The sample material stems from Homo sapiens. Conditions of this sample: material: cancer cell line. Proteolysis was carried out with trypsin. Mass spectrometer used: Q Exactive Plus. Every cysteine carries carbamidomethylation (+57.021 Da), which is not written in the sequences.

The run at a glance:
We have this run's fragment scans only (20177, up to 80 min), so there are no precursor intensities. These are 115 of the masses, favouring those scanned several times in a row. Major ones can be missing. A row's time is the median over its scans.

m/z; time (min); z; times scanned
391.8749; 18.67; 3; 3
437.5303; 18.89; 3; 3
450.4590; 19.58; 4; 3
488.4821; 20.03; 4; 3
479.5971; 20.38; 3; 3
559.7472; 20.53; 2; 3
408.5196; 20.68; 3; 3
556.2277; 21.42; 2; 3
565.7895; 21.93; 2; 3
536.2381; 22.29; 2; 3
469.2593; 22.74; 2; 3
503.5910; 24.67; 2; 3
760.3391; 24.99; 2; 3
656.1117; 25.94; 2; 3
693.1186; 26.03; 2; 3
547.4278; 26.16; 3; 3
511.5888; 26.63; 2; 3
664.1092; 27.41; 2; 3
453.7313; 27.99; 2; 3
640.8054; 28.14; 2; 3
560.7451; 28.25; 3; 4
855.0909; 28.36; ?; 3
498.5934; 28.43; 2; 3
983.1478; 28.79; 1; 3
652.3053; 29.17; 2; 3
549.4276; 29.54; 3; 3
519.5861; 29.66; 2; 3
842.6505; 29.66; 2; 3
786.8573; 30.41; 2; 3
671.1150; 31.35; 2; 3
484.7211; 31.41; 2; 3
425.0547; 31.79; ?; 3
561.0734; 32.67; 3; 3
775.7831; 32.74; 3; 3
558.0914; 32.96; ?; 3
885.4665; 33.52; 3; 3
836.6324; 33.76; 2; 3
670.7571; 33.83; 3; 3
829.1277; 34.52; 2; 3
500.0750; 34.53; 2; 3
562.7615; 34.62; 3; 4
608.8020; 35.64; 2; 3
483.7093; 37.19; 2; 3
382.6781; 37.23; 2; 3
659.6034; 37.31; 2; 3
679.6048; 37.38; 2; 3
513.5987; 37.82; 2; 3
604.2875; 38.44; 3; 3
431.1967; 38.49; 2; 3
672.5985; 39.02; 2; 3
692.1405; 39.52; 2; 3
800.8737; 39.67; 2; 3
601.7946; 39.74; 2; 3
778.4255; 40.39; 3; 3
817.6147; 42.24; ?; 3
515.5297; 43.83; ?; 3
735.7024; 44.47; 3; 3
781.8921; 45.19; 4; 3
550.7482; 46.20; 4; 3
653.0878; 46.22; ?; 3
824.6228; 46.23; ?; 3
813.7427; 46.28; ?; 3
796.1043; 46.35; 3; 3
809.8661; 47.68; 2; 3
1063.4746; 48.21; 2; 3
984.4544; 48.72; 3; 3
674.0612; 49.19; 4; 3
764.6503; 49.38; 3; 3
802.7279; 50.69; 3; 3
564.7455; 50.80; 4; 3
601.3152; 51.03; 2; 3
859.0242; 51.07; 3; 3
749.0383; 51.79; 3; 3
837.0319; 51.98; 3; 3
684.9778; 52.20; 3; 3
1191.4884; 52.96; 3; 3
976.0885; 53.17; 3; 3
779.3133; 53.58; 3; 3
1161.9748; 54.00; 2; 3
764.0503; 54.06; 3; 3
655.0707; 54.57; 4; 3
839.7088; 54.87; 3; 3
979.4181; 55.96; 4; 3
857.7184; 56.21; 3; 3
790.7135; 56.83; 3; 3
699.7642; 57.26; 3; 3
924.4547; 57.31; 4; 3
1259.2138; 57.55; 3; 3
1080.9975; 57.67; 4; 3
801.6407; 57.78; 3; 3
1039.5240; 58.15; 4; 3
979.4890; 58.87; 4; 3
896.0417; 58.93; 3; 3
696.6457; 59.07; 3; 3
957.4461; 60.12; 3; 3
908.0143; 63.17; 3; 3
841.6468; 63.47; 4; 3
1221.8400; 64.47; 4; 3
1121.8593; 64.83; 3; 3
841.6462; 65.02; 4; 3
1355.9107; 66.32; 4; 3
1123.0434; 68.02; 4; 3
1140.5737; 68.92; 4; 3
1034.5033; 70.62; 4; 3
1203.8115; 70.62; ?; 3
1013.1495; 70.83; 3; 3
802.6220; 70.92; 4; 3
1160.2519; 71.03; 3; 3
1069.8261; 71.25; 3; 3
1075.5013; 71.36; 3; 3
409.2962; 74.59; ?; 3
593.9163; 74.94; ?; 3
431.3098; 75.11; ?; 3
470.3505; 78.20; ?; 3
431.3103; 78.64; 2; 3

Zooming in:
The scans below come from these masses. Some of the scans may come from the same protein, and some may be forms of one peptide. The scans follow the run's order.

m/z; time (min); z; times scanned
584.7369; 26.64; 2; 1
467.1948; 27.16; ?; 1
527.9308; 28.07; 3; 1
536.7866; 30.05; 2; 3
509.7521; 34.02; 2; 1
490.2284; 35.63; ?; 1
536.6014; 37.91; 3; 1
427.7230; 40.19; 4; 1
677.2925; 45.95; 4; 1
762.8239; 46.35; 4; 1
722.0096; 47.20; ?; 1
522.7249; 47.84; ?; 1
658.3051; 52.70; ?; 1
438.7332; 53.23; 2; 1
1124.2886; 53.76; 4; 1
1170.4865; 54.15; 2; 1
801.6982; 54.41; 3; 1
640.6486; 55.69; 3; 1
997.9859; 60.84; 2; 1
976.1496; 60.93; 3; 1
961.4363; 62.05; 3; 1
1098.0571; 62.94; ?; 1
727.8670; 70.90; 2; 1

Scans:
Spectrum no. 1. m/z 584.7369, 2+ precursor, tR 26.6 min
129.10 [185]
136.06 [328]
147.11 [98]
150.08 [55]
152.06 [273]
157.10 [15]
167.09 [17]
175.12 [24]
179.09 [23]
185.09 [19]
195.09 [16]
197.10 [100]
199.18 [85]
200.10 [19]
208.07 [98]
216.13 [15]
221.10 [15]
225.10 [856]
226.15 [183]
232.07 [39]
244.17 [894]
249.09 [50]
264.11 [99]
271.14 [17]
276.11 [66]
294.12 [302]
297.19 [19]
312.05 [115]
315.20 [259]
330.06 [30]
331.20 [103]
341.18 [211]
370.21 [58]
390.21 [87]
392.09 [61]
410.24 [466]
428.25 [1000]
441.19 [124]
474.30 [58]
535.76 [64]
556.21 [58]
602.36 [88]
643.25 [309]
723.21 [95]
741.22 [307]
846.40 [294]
Proposed peptide: SHS(+79.97)FSDPSPK 99%
Identified fragments:
129.10 [185] (y1-H2O)
136.06 [328] (?)
147.11 [98] (y1)
150.08 [55] (?)
152.06 [273] (?)
157.10 [15] (int. PS-CO)
167.09 [17] (?)
175.12 [24] (?)
179.09 [23] (?)
185.09 [19] (int. PS)
195.09 [16] (?)
197.10 [100] (a2)
199.18 [85] (?)
200.10 [19] (?)
208.07 [98] (?)
216.13 [15] (?)
221.10 [15] (?)
225.10 [856] (b2)
226.15 [183] (y2-H2O)
232.07 [39] (?)
244.17 [894] (y2)
249.09 [50] (?)
264.11 [99] (?)
271.14 [17] (?)
276.11 [66] (?)
294.12 [302] (b3-H3PO4)
297.19 [19] (?)
312.05 [115] (?)
315.20 [259] (?)
330.06 [30] (?)
331.20 [103] (y3)
341.18 [211] (?)
370.21 [58] (?)
390.21 [87] (?)
392.09 [61] (b3)
410.24 [466] (y4-H2O)
428.25 [1000] (y4)
441.19 [124] (b4-H3PO4)
474.30 [58] (?)
535.76 [64] (?)
556.21 [58] (?)
602.36 [88] (?)
643.25 [309] (b6-H3PO4)
723.21 [95] (b6-H2O)
741.22 [307] (b6)
846.40 [294] (y8-H3PO4)

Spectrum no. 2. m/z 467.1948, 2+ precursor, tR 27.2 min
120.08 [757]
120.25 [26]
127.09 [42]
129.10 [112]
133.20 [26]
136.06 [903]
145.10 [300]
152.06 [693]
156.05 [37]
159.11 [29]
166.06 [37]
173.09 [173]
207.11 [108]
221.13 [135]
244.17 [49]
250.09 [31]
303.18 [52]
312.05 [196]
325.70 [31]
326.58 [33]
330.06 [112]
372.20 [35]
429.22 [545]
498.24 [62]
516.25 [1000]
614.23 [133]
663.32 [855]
Proposed peptide: ATFSGS(+79.97)AGR 95%
Identified fragments:
120.08 [757] (immonium F)
120.25 [26] (?)
127.09 [42] (?)
129.10 [112] (?)
133.20 [26] (?)
136.06 [903] (?)
145.10 [300] (a2)
152.06 [693] (?)
156.05 [37] (?)
159.11 [29] (?)
166.06 [37] (?)
173.09 [173] (b2)
207.11 [108] (?)
221.13 [135] (?)
244.17 [49] (?)
250.09 [31] (?)
303.18 [52] (y3)
312.05 [196] (?)
325.70 [31] (?)
326.58 [33] (?)
330.06 [112] (?)
372.20 [35] (y4-H3PO4)
429.22 [545] (y5-H3PO4)
498.24 [62] (?)
516.25 [1000] (y6-H3PO4)
614.23 [133] (y6)
663.32 [855] (y7-H3PO4)

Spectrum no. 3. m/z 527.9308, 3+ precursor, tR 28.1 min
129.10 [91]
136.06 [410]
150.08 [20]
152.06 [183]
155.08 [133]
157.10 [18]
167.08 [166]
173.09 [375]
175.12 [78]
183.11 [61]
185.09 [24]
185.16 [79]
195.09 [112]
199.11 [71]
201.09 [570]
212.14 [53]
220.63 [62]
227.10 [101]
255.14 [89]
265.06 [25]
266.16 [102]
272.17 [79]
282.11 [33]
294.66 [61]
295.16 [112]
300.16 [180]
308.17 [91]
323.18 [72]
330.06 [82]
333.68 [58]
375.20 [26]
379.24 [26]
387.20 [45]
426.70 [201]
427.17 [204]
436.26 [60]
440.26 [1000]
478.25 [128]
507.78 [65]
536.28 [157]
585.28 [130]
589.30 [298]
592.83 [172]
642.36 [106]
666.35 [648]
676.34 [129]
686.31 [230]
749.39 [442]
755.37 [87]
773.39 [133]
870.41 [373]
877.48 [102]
Proposed peptide: AEVLGHKT(+79.97)PEPAPR 99%
Identified fragments:
129.10 [91] (?)
136.06 [410] (?)
150.08 [20] (?)
152.06 [183] (?)
155.08 [133] (?)
157.10 [18] (?)
167.08 [166] (?)
173.09 [375] (a2)
175.12 [78] (y1)
183.11 [61] (?)
185.09 [24] (?)
185.16 [79] (?)
195.09 [112] (?)
199.11 [71] (int. PE-CO)
201.09 [570] (b2)
212.14 [53] (?)
220.63 [62] (y4^2)
227.10 [101] (int. PE)
255.14 [89] (y2-NH3)
265.06 [25] (?)
266.16 [102] (int. HK)
272.17 [79] (y2)
282.11 [33] (?)
294.66 [61] (?)
295.16 [112] (b6-H2O^2)
300.16 [180] (b3)
308.17 [91] (int. LGH)
323.18 [72] (int. GHK)
330.06 [82] (?)
333.68 [58] (y6^2)
375.20 [26] (y7-H3PO4^2)
379.24 [26] (?)
387.20 [45] (?)
426.70 [201] (?)
427.17 [204] (?)
436.26 [60] (int. LGHK)
440.26 [1000] (y4)
478.25 [128] (?)
507.78 [65] (y9-H3PO4^2)
536.28 [157] (?)
585.28 [130] (y10^2)
589.30 [298] (b6-H2O)
592.83 [172] (y11-H3PO4^2)
642.36 [106] (y12-H3PO4^2)
666.35 [648] (y6)
676.34 [129] (?)
686.31 [230] (?)
749.39 [442] (y7-H3PO4)
755.37 [87] (?)
773.39 [133] (?)
870.41 [373] (?)
877.48 [102] (y8-H3PO4)

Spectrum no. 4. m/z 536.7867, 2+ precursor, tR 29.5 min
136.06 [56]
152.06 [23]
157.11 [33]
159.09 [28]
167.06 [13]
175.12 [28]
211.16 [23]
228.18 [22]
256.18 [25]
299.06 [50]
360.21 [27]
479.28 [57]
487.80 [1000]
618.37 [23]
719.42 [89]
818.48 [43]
Proposed peptide: RVPPPALS(+79.97)R 99%
Identified fragments:
136.06 [56] (?)
152.06 [23] (?)
157.11 [33] (y1-H2O)
159.09 [28] (?)
167.06 [13] (?)
175.12 [28] (y1)
211.16 [23] (?)
228.18 [22] (a2)
256.18 [25] (b2)
299.06 [50] (?)
360.21 [27] (y7-H3PO4^2)
479.28 [57] (?)
487.80 [1000] (parent-H3PO4^2)
618.37 [23] (b6)
719.42 [89] (y7-H3PO4)
818.48 [43] (y8-H3PO4)

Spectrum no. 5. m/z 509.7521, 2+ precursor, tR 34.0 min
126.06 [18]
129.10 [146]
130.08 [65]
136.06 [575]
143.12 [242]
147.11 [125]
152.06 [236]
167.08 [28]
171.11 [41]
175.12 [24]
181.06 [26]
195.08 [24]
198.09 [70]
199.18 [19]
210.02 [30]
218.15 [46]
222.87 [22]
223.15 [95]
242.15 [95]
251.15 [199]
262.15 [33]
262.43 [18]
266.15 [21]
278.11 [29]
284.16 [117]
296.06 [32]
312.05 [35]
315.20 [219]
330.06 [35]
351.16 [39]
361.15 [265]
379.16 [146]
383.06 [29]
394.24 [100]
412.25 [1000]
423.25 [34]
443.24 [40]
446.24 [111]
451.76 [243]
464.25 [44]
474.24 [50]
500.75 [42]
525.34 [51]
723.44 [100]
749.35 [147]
Proposed peptide: QS(+79.97)PTLPPAK 99%
Identified fragments:
126.06 [18] (?)
129.10 [146] (y1-H2O)
130.08 [65] (y1-NH3)
136.06 [575] (?)
143.12 [242] (?)
147.11 [125] (y1)
152.06 [236] (?)
167.08 [28] (?)
171.11 [41] (?)
175.12 [24] (?)
181.06 [26] (?)
195.08 [24] (?)
198.09 [70] (b2-H3PO4)
199.18 [19] (?)
210.02 [30] (?)
218.15 [46] (y2)
222.87 [22] (?)
223.15 [95] (?)
242.15 [95] (?)
251.15 [199] (?)
262.15 [33] (?)
262.43 [18] (?)
266.15 [21] (int. PPA)
278.11 [29] (?)
284.16 [117] (?)
296.06 [32] (b2)
312.05 [35] (?)
315.20 [219] (y3)
330.06 [35] (?)
351.16 [39] (?)
361.15 [265] (?)
379.16 [146] (?)
383.06 [29] (?)
394.24 [100] (y4-H2O)
412.25 [1000] (y4)
423.25 [34] (?)
443.24 [40] (?)
446.24 [111] (?)
451.76 [243] (?)
464.25 [44] (?)
474.24 [50] (?)
500.75 [42] (parent-H2O^2)
525.34 [51] (y5)
723.44 [100] (y7)
749.35 [147] (?)

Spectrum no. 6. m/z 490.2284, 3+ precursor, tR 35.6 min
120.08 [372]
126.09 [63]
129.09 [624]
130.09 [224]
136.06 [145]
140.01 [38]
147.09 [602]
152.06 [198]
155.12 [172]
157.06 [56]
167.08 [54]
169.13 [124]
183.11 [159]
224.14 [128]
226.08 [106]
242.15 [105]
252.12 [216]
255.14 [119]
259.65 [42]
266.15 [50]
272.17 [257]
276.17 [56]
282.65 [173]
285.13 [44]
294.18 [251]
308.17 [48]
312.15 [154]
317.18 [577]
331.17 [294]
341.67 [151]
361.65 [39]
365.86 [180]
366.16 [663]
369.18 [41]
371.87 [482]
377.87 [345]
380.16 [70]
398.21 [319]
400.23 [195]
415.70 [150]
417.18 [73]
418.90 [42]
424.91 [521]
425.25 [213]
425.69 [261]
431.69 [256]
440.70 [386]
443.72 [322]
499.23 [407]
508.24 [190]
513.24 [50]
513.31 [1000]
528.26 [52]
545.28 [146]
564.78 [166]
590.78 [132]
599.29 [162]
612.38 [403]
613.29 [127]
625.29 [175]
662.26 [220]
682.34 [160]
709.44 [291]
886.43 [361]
Proposed peptide: ARST(+79.97)PS(+79.97)PVLQPR 65%; ARS(+79.97)TPS(+79.97)PVLQPR 30%
Identified fragments for the first candidate:
120.08 [372] (?)
126.09 [63] (?)
129.09 [624] (?)
130.09 [224] (?)
136.06 [145] (?)
140.01 [38] (?)
147.09 [602] (?)
152.06 [198] (?)
155.12 [172] (?)
157.06 [56] (?)
167.08 [54] (?)
169.13 [124] (?)
183.11 [159] (?)
224.14 [128] (?)
226.08 [106] (?)
242.15 [105] (?)
252.12 [216] (?)
255.14 [119] (y2-NH3)
259.65 [42] (?)
266.15 [50] (?)
272.17 [257] (y2)
276.17 [56] (?)
282.65 [173] (?)
285.13 [44] (?)
294.18 [251] (?)
308.17 [48] (?)
312.15 [154] (?)
317.18 [577] (?)
331.17 [294] (?)
341.67 [151] (?)
361.65 [39] (?)
365.86 [180] (?)
366.16 [663] (?)
369.18 [41] (?)
371.87 [482] (?)
377.87 [345] (?)
380.16 [70] (b7-H3PO4^2)
398.21 [319] (b4-H3PO4)
400.23 [195] (y3)
415.70 [150] (?)
417.18 [73] (?)
418.90 [42] (?)
424.91 [521] (?)
425.25 [213] (?)
425.69 [261] (?)
431.69 [256] (?)
440.70 [386] (?)
443.72 [322] (?)
499.23 [407] (?)
508.24 [190] (?)
513.24 [50] (?)
513.31 [1000] (y4)
528.26 [52] (?)
545.28 [146] (?)
564.78 [166] (?)
590.78 [132] (?)
599.29 [162] (?)
612.38 [403] (y5)
613.29 [127] (?)
625.29 [175] (?)
662.26 [220] (b6-H3PO4)
682.34 [160] (?)
709.44 [291] (y6)
886.43 [361] (?)

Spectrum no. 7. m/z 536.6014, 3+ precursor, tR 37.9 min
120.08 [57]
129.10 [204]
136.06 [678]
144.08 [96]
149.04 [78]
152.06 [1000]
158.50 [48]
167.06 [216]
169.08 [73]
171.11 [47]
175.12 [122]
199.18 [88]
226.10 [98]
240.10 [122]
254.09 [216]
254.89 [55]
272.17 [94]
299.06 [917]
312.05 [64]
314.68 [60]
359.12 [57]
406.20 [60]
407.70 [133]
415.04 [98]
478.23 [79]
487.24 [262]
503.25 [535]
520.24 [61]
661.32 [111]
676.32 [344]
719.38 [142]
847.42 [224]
Proposed peptide: RS(+79.97)PVGVLGTSAPGSSR 90%
Identified fragments:
120.08 [57] (?)
129.10 [204] (?)
136.06 [678] (?)
144.08 [96] (?)
149.04 [78] (?)
152.06 [1000] (?)
158.50 [48] (?)
167.06 [216] (?)
169.08 [73] (?)
171.11 [47] (?)
175.12 [122] (y1)
199.18 [88] (?)
226.10 [98] (?)
240.10 [122] (?)
254.09 [216] (?)
254.89 [55] (?)
272.17 [94] (?)
299.06 [917] (?)
312.05 [64] (?)
314.68 [60] (?)
359.12 [57] (?)
406.20 [60] (y4)
407.70 [133] (?)
415.04 [98] (?)
478.23 [79] (?)
487.24 [262] (?)
503.25 [535] (y5)
520.24 [61] (?)
661.32 [111] (y7)
676.32 [344] (b6)
719.38 [142] (?)
847.42 [224] (?)

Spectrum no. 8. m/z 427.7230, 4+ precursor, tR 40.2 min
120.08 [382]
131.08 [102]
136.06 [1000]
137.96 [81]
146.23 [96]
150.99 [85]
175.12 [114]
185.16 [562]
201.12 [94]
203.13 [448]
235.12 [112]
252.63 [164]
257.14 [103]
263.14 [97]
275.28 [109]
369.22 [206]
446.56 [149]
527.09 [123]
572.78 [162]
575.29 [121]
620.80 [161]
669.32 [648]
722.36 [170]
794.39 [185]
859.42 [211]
Proposed peptide: VLSAPPHFHFGQTNR 90%
Identified fragments:
120.08 [382] (immonium F)
131.08 [102] (?)
136.06 [1000] (?)
137.96 [81] (?)
146.23 [96] (?)
150.99 [85] (?)
175.12 [114] (y1)
185.16 [562] (a2)
201.12 [94] (int. LS)
203.13 [448] (?)
235.12 [112] (int. PH)
252.63 [164] (?)
257.14 [103] (?)
263.14 [97] (?)
275.28 [109] (?)
369.22 [206] (?)
446.56 [149] (y11^3)
527.09 [123] (?)
572.78 [162] (?)
575.29 [121] (y5)
620.80 [161] (y10^2)
669.32 [648] (y11^2)
722.36 [170] (y6)
794.39 [185] (?)
859.42 [211] (y7)

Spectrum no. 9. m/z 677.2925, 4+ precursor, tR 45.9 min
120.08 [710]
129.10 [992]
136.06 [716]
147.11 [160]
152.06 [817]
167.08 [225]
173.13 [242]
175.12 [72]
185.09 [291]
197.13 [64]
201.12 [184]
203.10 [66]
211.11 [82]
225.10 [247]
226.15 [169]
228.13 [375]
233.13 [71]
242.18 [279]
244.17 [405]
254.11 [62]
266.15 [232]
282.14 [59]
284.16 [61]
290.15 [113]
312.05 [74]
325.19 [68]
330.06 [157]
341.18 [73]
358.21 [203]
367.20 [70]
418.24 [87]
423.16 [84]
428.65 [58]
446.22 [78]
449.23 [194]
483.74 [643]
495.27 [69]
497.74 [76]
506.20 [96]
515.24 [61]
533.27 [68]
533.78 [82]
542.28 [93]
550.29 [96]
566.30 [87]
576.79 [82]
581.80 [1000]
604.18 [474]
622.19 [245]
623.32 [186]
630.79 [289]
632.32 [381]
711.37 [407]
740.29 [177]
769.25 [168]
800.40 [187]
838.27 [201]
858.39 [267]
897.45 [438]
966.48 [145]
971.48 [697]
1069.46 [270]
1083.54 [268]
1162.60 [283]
Proposed peptide: HSS(+79.97)ETFSSTTTVTPVS(+79.97)PSFAHNPK 85%; HSSET(+79.97)FSSTTTVTPVS(+79.97)PSFAHNPK 5%; HS(+79.97)SETFSSTTTVTPVS(+79.97)PSFAHNPK 5%
Identified fragments for the first candidate:
120.08 [710] (immonium F)
129.10 [992] (y1-H2O)
136.06 [716] (?)
147.11 [160] (y1)
152.06 [817] (?)
167.08 [225] (int. PS-H2O)
173.13 [242] (int. TV-CO)
175.12 [72] (?)
185.09 [291] (int. PS)
197.13 [64] (int. PV)
201.12 [184] (int. TV)
203.10 [66] (int. TT)
211.11 [82] (?)
225.10 [247] (b2)
226.15 [169] (y2-H2O)
228.13 [375] (?)
233.13 [71] (?)
242.18 [279] (?)
244.17 [405] (y2)
254.11 [62] (?)
266.15 [232] (?)
282.14 [59] (?)
284.16 [61] (?)
290.15 [113] (?)
312.05 [74] (?)
325.19 [68] (?)
330.06 [157] (?)
341.18 [73] (y3-NH3)
358.21 [203] (y3)
367.20 [70] (?)
418.24 [87] (?)
423.16 [84] (b4-H3PO4)
428.65 [58] (b7^2)
446.22 [78] (?)
449.23 [194] (y8^2)
483.74 [643] (y9-H3PO4^2)
495.27 [69] (y4)
497.74 [76] (?)
506.20 [96] (?)
515.24 [61] (?)
533.27 [68] (y10-H3PO4^2)
533.78 [82] (y10-H3PO4^2 iso1)
542.28 [93] (?)
550.29 [96] (?)
566.30 [87] (y5)
576.79 [82] (?)
581.80 [1000] (y11-H3PO4^2)
604.18 [474] (b5-H2O)
622.19 [245] (b5)
623.32 [186] (?)
630.79 [289] (y11^2)
632.32 [381] (y12-H3PO4^2)
711.37 [407] (?)
740.29 [177] (?)
769.25 [168] (b6)
800.40 [187] (y7)
838.27 [201] (b7-H2O)
858.39 [267] (?)
897.45 [438] (y8)
966.48 [145] (y9-H3PO4)
971.48 [697] (?)
1069.46 [270] (?)
1083.54 [268] (?)
1162.60 [283] (y11-H3PO4)

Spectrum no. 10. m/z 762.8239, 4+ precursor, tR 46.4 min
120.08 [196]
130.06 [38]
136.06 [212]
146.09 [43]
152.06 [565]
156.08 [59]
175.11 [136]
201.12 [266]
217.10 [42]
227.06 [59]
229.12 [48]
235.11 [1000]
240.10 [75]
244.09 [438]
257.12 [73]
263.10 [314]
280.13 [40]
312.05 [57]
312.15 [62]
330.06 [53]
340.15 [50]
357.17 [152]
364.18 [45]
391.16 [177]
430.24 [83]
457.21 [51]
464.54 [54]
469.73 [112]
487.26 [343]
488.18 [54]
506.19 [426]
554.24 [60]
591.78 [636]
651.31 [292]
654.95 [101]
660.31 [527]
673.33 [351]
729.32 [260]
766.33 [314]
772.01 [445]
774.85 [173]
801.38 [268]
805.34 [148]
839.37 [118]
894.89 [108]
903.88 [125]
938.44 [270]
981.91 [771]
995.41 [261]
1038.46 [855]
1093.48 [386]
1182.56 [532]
Proposed peptide: DFQDIQQLSS(+79.97)EENDHPFHQGEGPGTR 50%; DFQDIQQLS(+79.97)SEENDHPFHQGEGPGTR 50%
Identified fragments for the first candidate:
120.08 [196] (immonium F)
130.06 [38] (?)
136.06 [212] (?)
146.09 [43] (?)
152.06 [565] (?)
156.08 [59] (?)
175.11 [136] (?)
201.12 [266] (int. LS)
217.10 [42] (?)
227.06 [59] (?)
229.12 [48] (int. DI)
235.11 [1000] (a2)
240.10 [75] (?)
244.09 [438] (int. QD)
257.12 [73] (int. QQ)
263.10 [314] (b2)
280.13 [40] (?)
312.05 [57] (?)
312.15 [62] (?)
330.06 [53] (?)
340.15 [50] (?)
357.17 [152] (int. QDI)
364.18 [45] (?)
391.16 [177] (b3)
430.24 [83] (y4)
457.21 [51] (?)
464.54 [54] (?)
469.73 [112] (y9^2)
487.26 [343] (y5)
488.18 [54] (b4-H2O)
506.19 [426] (b4)
554.24 [60] (?)
591.78 [636] (y11^2)
651.31 [292] (y12-H2O^2)
654.95 [101] (?)
660.31 [527] (y12^2)
673.33 [351] (y7)
729.32 [260] (b6-H2O)
766.33 [314] (y14-NH3^2)
772.01 [445] (?)
774.85 [173] (y14^2)
801.38 [268] (y8)
805.34 [148] (?)
839.37 [118] (y15^2)
894.89 [108] (y16-H2O^2)
903.88 [125] (y16^2)
938.44 [270] (y9)
981.91 [771] (y18-H3PO4^2)
995.41 [261] (?)
1038.46 [855] (y19-H3PO4^2)
1093.48 [386] (?)
1182.56 [532] (y11)

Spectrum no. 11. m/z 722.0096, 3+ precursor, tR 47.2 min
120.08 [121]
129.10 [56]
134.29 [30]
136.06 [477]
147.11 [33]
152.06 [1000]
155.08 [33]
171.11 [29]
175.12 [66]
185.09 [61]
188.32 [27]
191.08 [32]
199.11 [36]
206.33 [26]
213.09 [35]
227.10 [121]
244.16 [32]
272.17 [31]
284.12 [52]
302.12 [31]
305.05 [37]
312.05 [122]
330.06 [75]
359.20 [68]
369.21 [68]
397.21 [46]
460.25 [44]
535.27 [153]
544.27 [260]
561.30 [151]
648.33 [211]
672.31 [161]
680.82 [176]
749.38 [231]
Proposed peptide: LGPELSPSPTS(+79.97)PTATSTTPSR 70%; LGPELS(+79.97)PSPTSPTATSTTPSR 5%; LGPELSPS(+79.97)PTSPTATSTTPSR 5%; LGPELSPSPTSPT(+79.97)ATSTTPSR 5%
Identified fragments for the first candidate:
120.08 [121] (?)
129.10 [56] (?)
134.29 [30] (?)
136.06 [477] (?)
147.11 [33] (?)
152.06 [1000] (?)
155.08 [33] (?)
171.11 [29] (b2)
175.12 [66] (y1)
185.09 [61] (?)
188.32 [27] (?)
191.08 [32] (?)
199.11 [36] (?)
206.33 [26] (?)
213.09 [35] (?)
227.10 [121] (?)
244.16 [32] (?)
272.17 [31] (?)
284.12 [52] (int. GPE)
302.12 [31] (?)
305.05 [37] (?)
312.05 [122] (?)
330.06 [75] (?)
359.20 [68] (y3)
369.21 [68] (a4)
397.21 [46] (b4)
460.25 [44] (y4)
535.27 [153] (?)
544.27 [260] (y5-NH3)
561.30 [151] (y5)
648.33 [211] (y6)
672.31 [161] (?)
680.82 [176] (?)
749.38 [231] (y7)

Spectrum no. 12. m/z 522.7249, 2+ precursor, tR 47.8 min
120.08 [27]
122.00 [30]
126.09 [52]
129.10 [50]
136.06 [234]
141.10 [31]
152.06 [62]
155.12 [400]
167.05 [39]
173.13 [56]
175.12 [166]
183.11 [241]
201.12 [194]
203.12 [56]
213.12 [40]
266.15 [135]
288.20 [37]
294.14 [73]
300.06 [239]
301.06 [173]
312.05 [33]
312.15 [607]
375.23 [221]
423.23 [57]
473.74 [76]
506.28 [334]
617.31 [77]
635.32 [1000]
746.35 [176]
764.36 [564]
Proposed peptide: S(+79.97)LEEMSLR 99%
Identified fragments:
120.08 [27] (?)
122.00 [30] (?)
126.09 [52] (?)
129.10 [50] (?)
136.06 [234] (?)
141.10 [31] (?)
152.06 [62] (?)
155.12 [400] (?)
167.05 [39] (?)
173.13 [56] (int. SL-CO)
175.12 [166] (y1)
183.11 [241] (b2-H3PO4)
201.12 [194] (int. SL)
203.12 [56] (?)
213.12 [40] (?)
266.15 [135] (?)
288.20 [37] (y2)
294.14 [73] (?)
300.06 [239] (?)
301.06 [173] (?)
312.05 [33] (?)
312.15 [607] (b3-H3PO4)
375.23 [221] (y3)
423.23 [57] (?)
473.74 [76] (parent-H3PO4^2)
506.28 [334] (y4)
617.31 [77] (y5-H2O)
635.32 [1000] (y5)
746.35 [176] (y6-H2O)
764.36 [564] (y6)

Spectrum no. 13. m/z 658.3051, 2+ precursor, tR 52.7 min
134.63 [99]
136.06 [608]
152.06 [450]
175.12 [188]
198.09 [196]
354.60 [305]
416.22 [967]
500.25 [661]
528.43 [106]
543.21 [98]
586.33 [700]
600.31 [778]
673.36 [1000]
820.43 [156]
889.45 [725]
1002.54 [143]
Proposed peptide: QSIS(+79.97)FSGLPSGR 99%
Identified fragments:
134.63 [99] (?)
136.06 [608] (?)
152.06 [450] (?)
175.12 [188] (y1)
198.09 [196] (b2-H2O)
354.60 [305] (?)
416.22 [967] (y4)
500.25 [661] (?)
528.43 [106] (?)
543.21 [98] (?)
586.33 [700] (y6)
600.31 [778] (?)
673.36 [1000] (y7)
820.43 [156] (y8)
889.45 [725] (y9-H3PO4)
1002.54 [143] (y10-H3PO4)

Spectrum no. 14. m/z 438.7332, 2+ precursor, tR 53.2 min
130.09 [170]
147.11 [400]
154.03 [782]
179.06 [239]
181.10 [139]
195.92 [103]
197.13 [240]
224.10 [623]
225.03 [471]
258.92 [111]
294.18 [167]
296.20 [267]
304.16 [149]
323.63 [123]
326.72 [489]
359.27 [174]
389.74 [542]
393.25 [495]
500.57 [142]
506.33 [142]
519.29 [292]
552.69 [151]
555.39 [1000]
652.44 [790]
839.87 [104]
Proposed peptide: PVPVGVT(+79.97)K 98%
Identified fragments:
130.09 [170] (y1-NH3)
147.11 [400] (y1)
154.03 [782] (?)
179.06 [239] (?)
181.10 [139] (?)
195.92 [103] (?)
197.13 [240] (b2)
224.10 [623] (?)
225.03 [471] (?)
258.92 [111] (?)
294.18 [167] (b3)
296.20 [267] (int. VPV)
304.16 [149] (?)
323.63 [123] (?)
326.72 [489] (?)
359.27 [174] (?)
389.74 [542] (parent-H3PO4^2)
393.25 [495] (b4)
500.57 [142] (?)
506.33 [142] (?)
519.29 [292] (?)
552.69 [151] (?)
555.39 [1000] (?)
652.44 [790] (?)
839.87 [104] (?)

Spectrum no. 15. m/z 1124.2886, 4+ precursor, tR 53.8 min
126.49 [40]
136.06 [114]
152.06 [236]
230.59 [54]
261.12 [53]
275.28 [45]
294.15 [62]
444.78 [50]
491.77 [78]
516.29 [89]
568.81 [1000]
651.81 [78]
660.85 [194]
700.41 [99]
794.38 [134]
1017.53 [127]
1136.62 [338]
Proposed peptide: no reliable match

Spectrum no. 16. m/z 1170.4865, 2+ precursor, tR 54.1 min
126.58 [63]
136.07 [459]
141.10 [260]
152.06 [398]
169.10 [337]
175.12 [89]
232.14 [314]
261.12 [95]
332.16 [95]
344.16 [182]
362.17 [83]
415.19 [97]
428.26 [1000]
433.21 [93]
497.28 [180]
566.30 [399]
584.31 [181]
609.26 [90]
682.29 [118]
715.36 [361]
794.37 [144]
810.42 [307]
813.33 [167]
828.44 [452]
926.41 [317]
Proposed peptide: APYTCGGDSDQYVLMSS(+79.97)PVGR 98%
Identified fragments:
126.58 [63] (?)
136.07 [459] (?)
141.10 [260] (a2)
152.06 [398] (?)
169.10 [337] (b2)
175.12 [89] (y1)
232.14 [314] (y2)
261.12 [95] (int. PY)
332.16 [95] (b3)
344.16 [182] (?)
362.17 [83] (?)
415.19 [97] (b4-H2O)
428.26 [1000] (y4)
433.21 [93] (b4)
497.28 [180] (y5-H3PO4)
566.30 [399] (?)
584.31 [181] (y6-H3PO4)
609.26 [90] (?)
682.29 [118] (y6)
715.36 [361] (y7-H3PO4)
794.37 [144] (?)
810.42 [307] (?)
813.33 [167] (y7)
828.44 [452] (y8-H3PO4)
926.41 [317] (y8)

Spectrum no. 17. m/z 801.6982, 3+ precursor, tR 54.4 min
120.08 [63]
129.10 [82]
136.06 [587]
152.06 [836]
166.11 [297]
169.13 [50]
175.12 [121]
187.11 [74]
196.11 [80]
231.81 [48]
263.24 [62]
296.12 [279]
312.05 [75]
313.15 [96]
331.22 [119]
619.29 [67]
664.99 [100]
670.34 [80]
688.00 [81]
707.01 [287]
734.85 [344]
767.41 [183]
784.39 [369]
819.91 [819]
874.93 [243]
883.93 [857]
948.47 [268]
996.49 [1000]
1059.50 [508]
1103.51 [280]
Proposed peptide: VSGS(+79.97)PEQAVEENLSSYSLDRR 95%; VS(+79.97)GSPEQAVEENLSSYSLDRR 5%
Identified fragments for the first candidate:
120.08 [63] (?)
129.10 [82] (?)
136.06 [587] (?)
152.06 [836] (?)
166.11 [297] (y2^2)
169.13 [50] (?)
175.12 [121] (y1)
187.11 [74] (b2)
196.11 [80] (?)
231.81 [48] (?)
263.24 [62] (?)
296.12 [279] (?)
312.05 [75] (?)
313.15 [96] (b4-H3PO4)
331.22 [119] (y2)
619.29 [67] (?)
664.99 [100] (?)
670.34 [80] (y11^2)
688.00 [81] (?)
707.01 [287] (?)
734.85 [344] (y12^2)
767.41 [183] (?)
784.39 [369] (y13^2)
819.91 [819] (y14^2)
874.93 [243] (y15-H2O^2)
883.93 [857] (y15^2)
948.47 [268] (y16^2)
996.49 [1000] (?)
1059.50 [508] (?)
1103.51 [280] (y20-H3PO4^2)

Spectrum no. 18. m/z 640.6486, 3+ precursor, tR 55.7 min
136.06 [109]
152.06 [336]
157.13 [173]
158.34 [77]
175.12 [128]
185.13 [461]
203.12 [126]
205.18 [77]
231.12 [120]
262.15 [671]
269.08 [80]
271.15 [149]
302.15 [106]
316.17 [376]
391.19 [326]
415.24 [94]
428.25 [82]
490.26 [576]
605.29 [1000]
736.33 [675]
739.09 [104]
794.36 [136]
Proposed peptide: LAMVLSNLNNNMDVESR 99%
Identified fragments:
136.06 [109] (?)
152.06 [336] (?)
157.13 [173] (a2)
158.34 [77] (?)
175.12 [128] (y1)
185.13 [461] (b2)
203.12 [126] (int. MV-CO)
205.18 [77] (?)
231.12 [120] (int. MV)
262.15 [671] (y2)
269.08 [80] (?)
271.15 [149] (?)
302.15 [106] (int. AMV)
316.17 [376] (b3)
391.19 [326] (y3)
415.24 [94] (b4)
428.25 [82] (int. LSNL)
490.26 [576] (y4)
605.29 [1000] (y5)
736.33 [675] (y6)
739.09 [104] (?)
794.36 [136] (?)

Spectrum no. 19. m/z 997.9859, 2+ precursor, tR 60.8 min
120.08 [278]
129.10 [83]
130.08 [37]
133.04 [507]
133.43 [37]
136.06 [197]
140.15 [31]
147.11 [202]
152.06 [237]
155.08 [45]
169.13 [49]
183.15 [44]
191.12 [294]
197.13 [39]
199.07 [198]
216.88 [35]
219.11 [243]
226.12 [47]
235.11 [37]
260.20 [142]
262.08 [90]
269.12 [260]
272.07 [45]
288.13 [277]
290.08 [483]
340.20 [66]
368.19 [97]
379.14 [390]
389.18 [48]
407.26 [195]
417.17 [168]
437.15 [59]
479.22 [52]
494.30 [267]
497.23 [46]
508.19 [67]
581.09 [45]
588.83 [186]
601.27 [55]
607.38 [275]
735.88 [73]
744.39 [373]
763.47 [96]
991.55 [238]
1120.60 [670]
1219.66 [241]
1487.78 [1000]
Proposed peptide: AFCEPGNVENNGVLSFIK 99%
Identified fragments:
120.08 [278] (immonium F)
129.10 [83] (y1-H2O)
130.08 [37] (y1-NH3)
133.04 [507] (immonium C(cam))
133.43 [37] (?)
136.06 [197] (?)
140.15 [31] (?)
147.11 [202] (y1)
152.06 [237] (?)
155.08 [45] (int. PG)
169.13 [49] (?)
183.15 [44] (?)
191.12 [294] (a2)
197.13 [39] (?)
199.07 [198] (?)
216.88 [35] (?)
219.11 [243] (b2)
226.12 [47] (?)
235.11 [37] (int. SF)
260.20 [142] (y2)
262.08 [90] (int. CE-CO)
269.12 [260] (int. PGN)
272.07 [45] (int. CE-H2O)
288.13 [277] (?)
290.08 [483] (int. CE)
340.20 [66] (?)
368.19 [97] (int. PGNV)
379.14 [390] (b3)
389.18 [48] (?)
407.26 [195] (y3)
417.17 [168] (?)
437.15 [59] (int. FCE)
479.22 [52] (?)
494.30 [267] (y4)
497.23 [46] (int. PGNVE)
508.19 [67] (b4)
581.09 [45] (?)
588.83 [186] (?)
601.27 [55] (?)
607.38 [275] (y5)
735.88 [73] (y14-NH3^2)
744.39 [373] (y14^2)
763.47 [96] (y7)
991.55 [238] (y9)
1120.60 [670] (y10)
1219.66 [241] (y11)
1487.78 [1000] (y14)

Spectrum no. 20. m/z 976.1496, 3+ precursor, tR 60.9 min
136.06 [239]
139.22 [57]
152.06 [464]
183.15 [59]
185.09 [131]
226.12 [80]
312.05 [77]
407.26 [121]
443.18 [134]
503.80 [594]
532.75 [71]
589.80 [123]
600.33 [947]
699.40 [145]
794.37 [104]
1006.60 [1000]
Proposed peptide: SPEEPST(+79.97)PGTVVSSPSISTPPIVPDIQK 15%; SPEEPSTPGTVVSS(+79.97)PSISTPPIVPDIQK 15%; SPEEPS(+79.97)TPGTVVSSPSISTPPIVPDIQK 5%; SPEEPSTPGTVVSSPS(+79.97)ISTPPIVPDIQK 5%
Identified fragments for the first candidate:
136.06 [239] (?)
139.22 [57] (?)
152.06 [464] (?)
183.15 [59] (?)
185.09 [131] (b2)
226.12 [80] (?)
312.05 [77] (?)
407.26 [121] (int. PPIV)
443.18 [134] (b4)
503.80 [594] (y9^2)
532.75 [71] (?)
589.80 [123] (?)
600.33 [947] (y5)
699.40 [145] (y6)
794.37 [104] (?)
1006.60 [1000] (y9)

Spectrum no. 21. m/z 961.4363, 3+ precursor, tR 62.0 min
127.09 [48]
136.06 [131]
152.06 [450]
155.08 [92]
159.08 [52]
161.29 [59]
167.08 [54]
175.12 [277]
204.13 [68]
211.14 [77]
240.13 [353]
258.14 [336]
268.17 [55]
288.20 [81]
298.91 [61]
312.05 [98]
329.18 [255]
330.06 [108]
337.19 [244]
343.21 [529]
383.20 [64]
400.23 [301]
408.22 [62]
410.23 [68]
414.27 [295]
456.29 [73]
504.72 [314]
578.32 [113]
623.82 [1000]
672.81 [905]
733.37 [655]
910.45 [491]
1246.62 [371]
Proposed peptide: ASVAVSSFEHAGPSLPGLS(+79.97)PGACS(+79.97)LPAR 90%
Identified fragments:
127.09 [48] (int. GP-CO)
136.06 [131] (?)
152.06 [450] (?)
155.08 [92] (int. GP)
159.08 [52] (b2)
161.29 [59] (?)
167.08 [54] (?)
175.12 [277] (y1)
204.13 [68] (?)
211.14 [77] (int. LP)
240.13 [353] (b3-H2O)
258.14 [336] (b3)
268.17 [55] (int. LPG)
288.20 [81] (?)
298.91 [61] (?)
312.05 [98] (?)
329.18 [255] (b4)
330.06 [108] (?)
337.19 [244] (?)
343.21 [529] (y3)
383.20 [64] (?)
400.23 [301] (?)
408.22 [62] (?)
410.23 [68] (?)
414.27 [295] (?)
456.29 [73] (y4)
504.72 [314] (y9^2)
578.32 [113] (?)
623.82 [1000] (?)
672.81 [905] (y13-H3PO4^2)
733.37 [655] (?)
910.45 [491] (y9-H3PO4)
1246.62 [371] (?)

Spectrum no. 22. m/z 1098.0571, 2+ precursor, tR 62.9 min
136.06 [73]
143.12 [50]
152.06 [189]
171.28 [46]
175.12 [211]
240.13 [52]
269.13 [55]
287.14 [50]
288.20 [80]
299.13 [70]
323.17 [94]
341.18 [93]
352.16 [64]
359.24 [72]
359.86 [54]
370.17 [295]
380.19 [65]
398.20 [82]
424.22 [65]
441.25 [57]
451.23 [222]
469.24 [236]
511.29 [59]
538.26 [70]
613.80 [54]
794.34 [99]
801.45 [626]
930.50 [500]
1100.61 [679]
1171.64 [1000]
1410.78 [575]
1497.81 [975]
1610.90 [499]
Proposed peptide: AGSATVLSGS(+79.97)IAGLEGGSQLALR 95%
Identified fragments:
136.06 [73] (?)
143.12 [50] (?)
152.06 [189] (?)
171.28 [46] (?)
175.12 [211] (y1)
240.13 [52] (?)
269.13 [55] (b4-H2O)
287.14 [50] (b4)
288.20 [80] (y2)
299.13 [70] (?)
323.17 [94] (?)
341.18 [93] (?)
352.16 [64] (?)
359.24 [72] (y3)
359.86 [54] (?)
370.17 [295] (b5-H2O)
380.19 [65] (?)
398.20 [82] (?)
424.22 [65] (?)
441.25 [57] (?)
451.23 [222] (?)
469.24 [236] (b6-H2O)
511.29 [59] (?)
538.26 [70] (?)
613.80 [54] (?)
794.34 [99] (?)
801.45 [626] (y8)
930.50 [500] (y9)
1100.61 [679] (y11)
1171.64 [1000] (y12)
1410.78 [575] (y15-H3PO4)
1497.81 [975] (y16-H3PO4)
1610.90 [499] (y17-H3PO4)

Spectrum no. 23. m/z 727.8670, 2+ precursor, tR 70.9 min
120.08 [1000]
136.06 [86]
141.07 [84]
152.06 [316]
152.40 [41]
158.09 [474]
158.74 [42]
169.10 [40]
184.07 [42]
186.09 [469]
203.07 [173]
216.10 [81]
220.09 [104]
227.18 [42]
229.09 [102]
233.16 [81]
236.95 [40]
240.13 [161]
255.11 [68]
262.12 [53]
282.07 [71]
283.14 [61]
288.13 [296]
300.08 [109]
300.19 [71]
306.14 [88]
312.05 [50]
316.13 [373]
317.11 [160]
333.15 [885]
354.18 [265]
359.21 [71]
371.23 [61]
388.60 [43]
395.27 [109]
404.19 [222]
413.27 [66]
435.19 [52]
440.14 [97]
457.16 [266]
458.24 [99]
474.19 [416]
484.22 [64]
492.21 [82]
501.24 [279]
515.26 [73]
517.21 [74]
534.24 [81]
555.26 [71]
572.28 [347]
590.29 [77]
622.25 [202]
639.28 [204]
Proposed peptide: NAFASVILFGTNNS 99%
Identified fragments:
120.08 [1000] (immonium F)
136.06 [86] (?)
141.07 [84] (?)
152.06 [316] (?)
152.40 [41] (?)
158.09 [474] (a2)
158.74 [42] (?)
169.10 [40] (?)
184.07 [42] (?)
186.09 [469] (b2)
203.07 [173] (y2-NH3)
216.10 [81] (int. TN)
220.09 [104] (y2)
227.18 [42] (int. IL)
229.09 [102] (int. NN)
233.16 [81] (?)
236.95 [40] (?)
240.13 [161] (?)
255.11 [68] (?)
262.12 [53] (?)
282.07 [71] (?)
283.14 [61] (?)
288.13 [296] (int. FAS-H2O)
300.08 [109] (?)
300.19 [71] (int. SVI)
306.14 [88] (int. FAS)
312.05 [50] (?)
316.13 [373] (b3-NH3)
317.11 [160] (y3-NH3)
333.15 [885] (b3)
354.18 [265] (?)
359.21 [71] (?)
371.23 [61] (int. ASVI)
388.60 [43] (?)
395.27 [109] (?)
404.19 [222] (b4)
413.27 [66] (int. SVIL)
435.19 [52] (y4)
440.14 [97] (?)
457.16 [266] (?)
458.24 [99] (?)
474.19 [416] (b5-NH3)
484.22 [64] (?)
492.21 [82] (y5)
501.24 [279] (?)
515.26 [73] (?)
517.21 [74] (?)
534.24 [81] (?)
555.26 [71] (?)
572.28 [347] (b6-H2O)
590.29 [77] (b6)
622.25 [202] (y6-NH3)
639.28 [204] (y6)

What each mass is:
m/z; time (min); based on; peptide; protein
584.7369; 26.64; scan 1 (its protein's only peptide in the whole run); SHS(+79.97)FSDPSPK; MAP4K4 (or a close relative) (rests on one peptide)
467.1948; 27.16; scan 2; ATFSGS(+79.97)AGR; IRS2
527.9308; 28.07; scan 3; AEVLGHKT(+79.97)PEPAPR; SEPTIN9
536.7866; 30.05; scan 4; RVPPPALS(+79.97)R; EIF3A
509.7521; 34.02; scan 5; QS(+79.97)PTLPPAK; CXADR
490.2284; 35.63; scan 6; ARST(+79.97)PS(+79.97)PVLQPR (site uncertain); DOT1L
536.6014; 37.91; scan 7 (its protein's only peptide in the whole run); RS(+79.97)PVGVLGTSAPGSSR; PPIL2 (rests on one peptide)
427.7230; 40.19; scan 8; VLSAPPHFHFGQTNR; EEF1G
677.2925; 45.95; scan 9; HSS(+79.97)ETFSSTTTVTPVS(+79.97)PSFAHNPK (site uncertain); IRS2
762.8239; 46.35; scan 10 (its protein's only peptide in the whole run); DFQDIQQLSS(+79.97)EENDHPFHQGEGPGTR (site uncertain); ASGR2 (rests on one peptide)
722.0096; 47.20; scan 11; LGPELSPSPTS(+79.97)PTATSTTPSR (site uncertain); ZFP36
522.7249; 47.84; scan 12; S(+79.97)LEEMSLR; MYO18A
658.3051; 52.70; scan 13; QSIS(+79.97)FSGLPSGR; ZFP36
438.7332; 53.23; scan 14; PVPVGVT(+79.97)K; DHX9
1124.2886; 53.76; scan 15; unlabelled; -
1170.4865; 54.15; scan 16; APYTCGGDSDQYVLMSS(+79.97)PVGR; IRS2
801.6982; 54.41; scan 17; VSGS(+79.97)PEQAVEENLSSYSLDRR (site uncertain); TACC3
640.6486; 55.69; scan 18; LAMVLSNLNNNMDVESR; SEC16A
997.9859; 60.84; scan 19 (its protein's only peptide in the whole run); AFCEPGNVENNGVLSFIK; YARS1 (rests on one peptide)
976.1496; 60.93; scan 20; SPEEPST(+79.97)PGTVVSSPSISTPPIVPDIQK (only a guess); PCF11, if the peptide is right
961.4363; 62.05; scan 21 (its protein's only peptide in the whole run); ASVAVSSFEHAGPSLPGLS(+79.97)PGACS(+79.97)LPAR; ARHGEF40 (rests on one peptide)
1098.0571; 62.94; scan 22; AGSATVLSGS(+79.97)IAGLEGGSQLALR; MYO18A
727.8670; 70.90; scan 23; NAFASVILFGTNNS; EEF1G

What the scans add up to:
- Scans 2, 9 and 16: 3 peptides of Insulin receptor substrate 2 (IRS2, Q9Y4H2). These scans cover residues 603-611, 812-832 and 1147-1170 of its 1338 residues.
- Scans 8 and 23: 2 peptides of Elongation factor 1-gamma (EEF1G, P26641). These scans cover residues 31-45 and 355-368 of its 437 residues.
- Scans 11 and 13: 2 peptides of mRNA decay activator protein ZFP36 (ZFP36, P26651). These scans cover residues 83-103 and 183-194 of its 326 residues.
- Scans 12 and 22: 2 peptides of Unconventional myosin-XVIIIa (MYO18A, Q92614). These scans cover residues 35-42 and 978-1000 of its 2054 residues.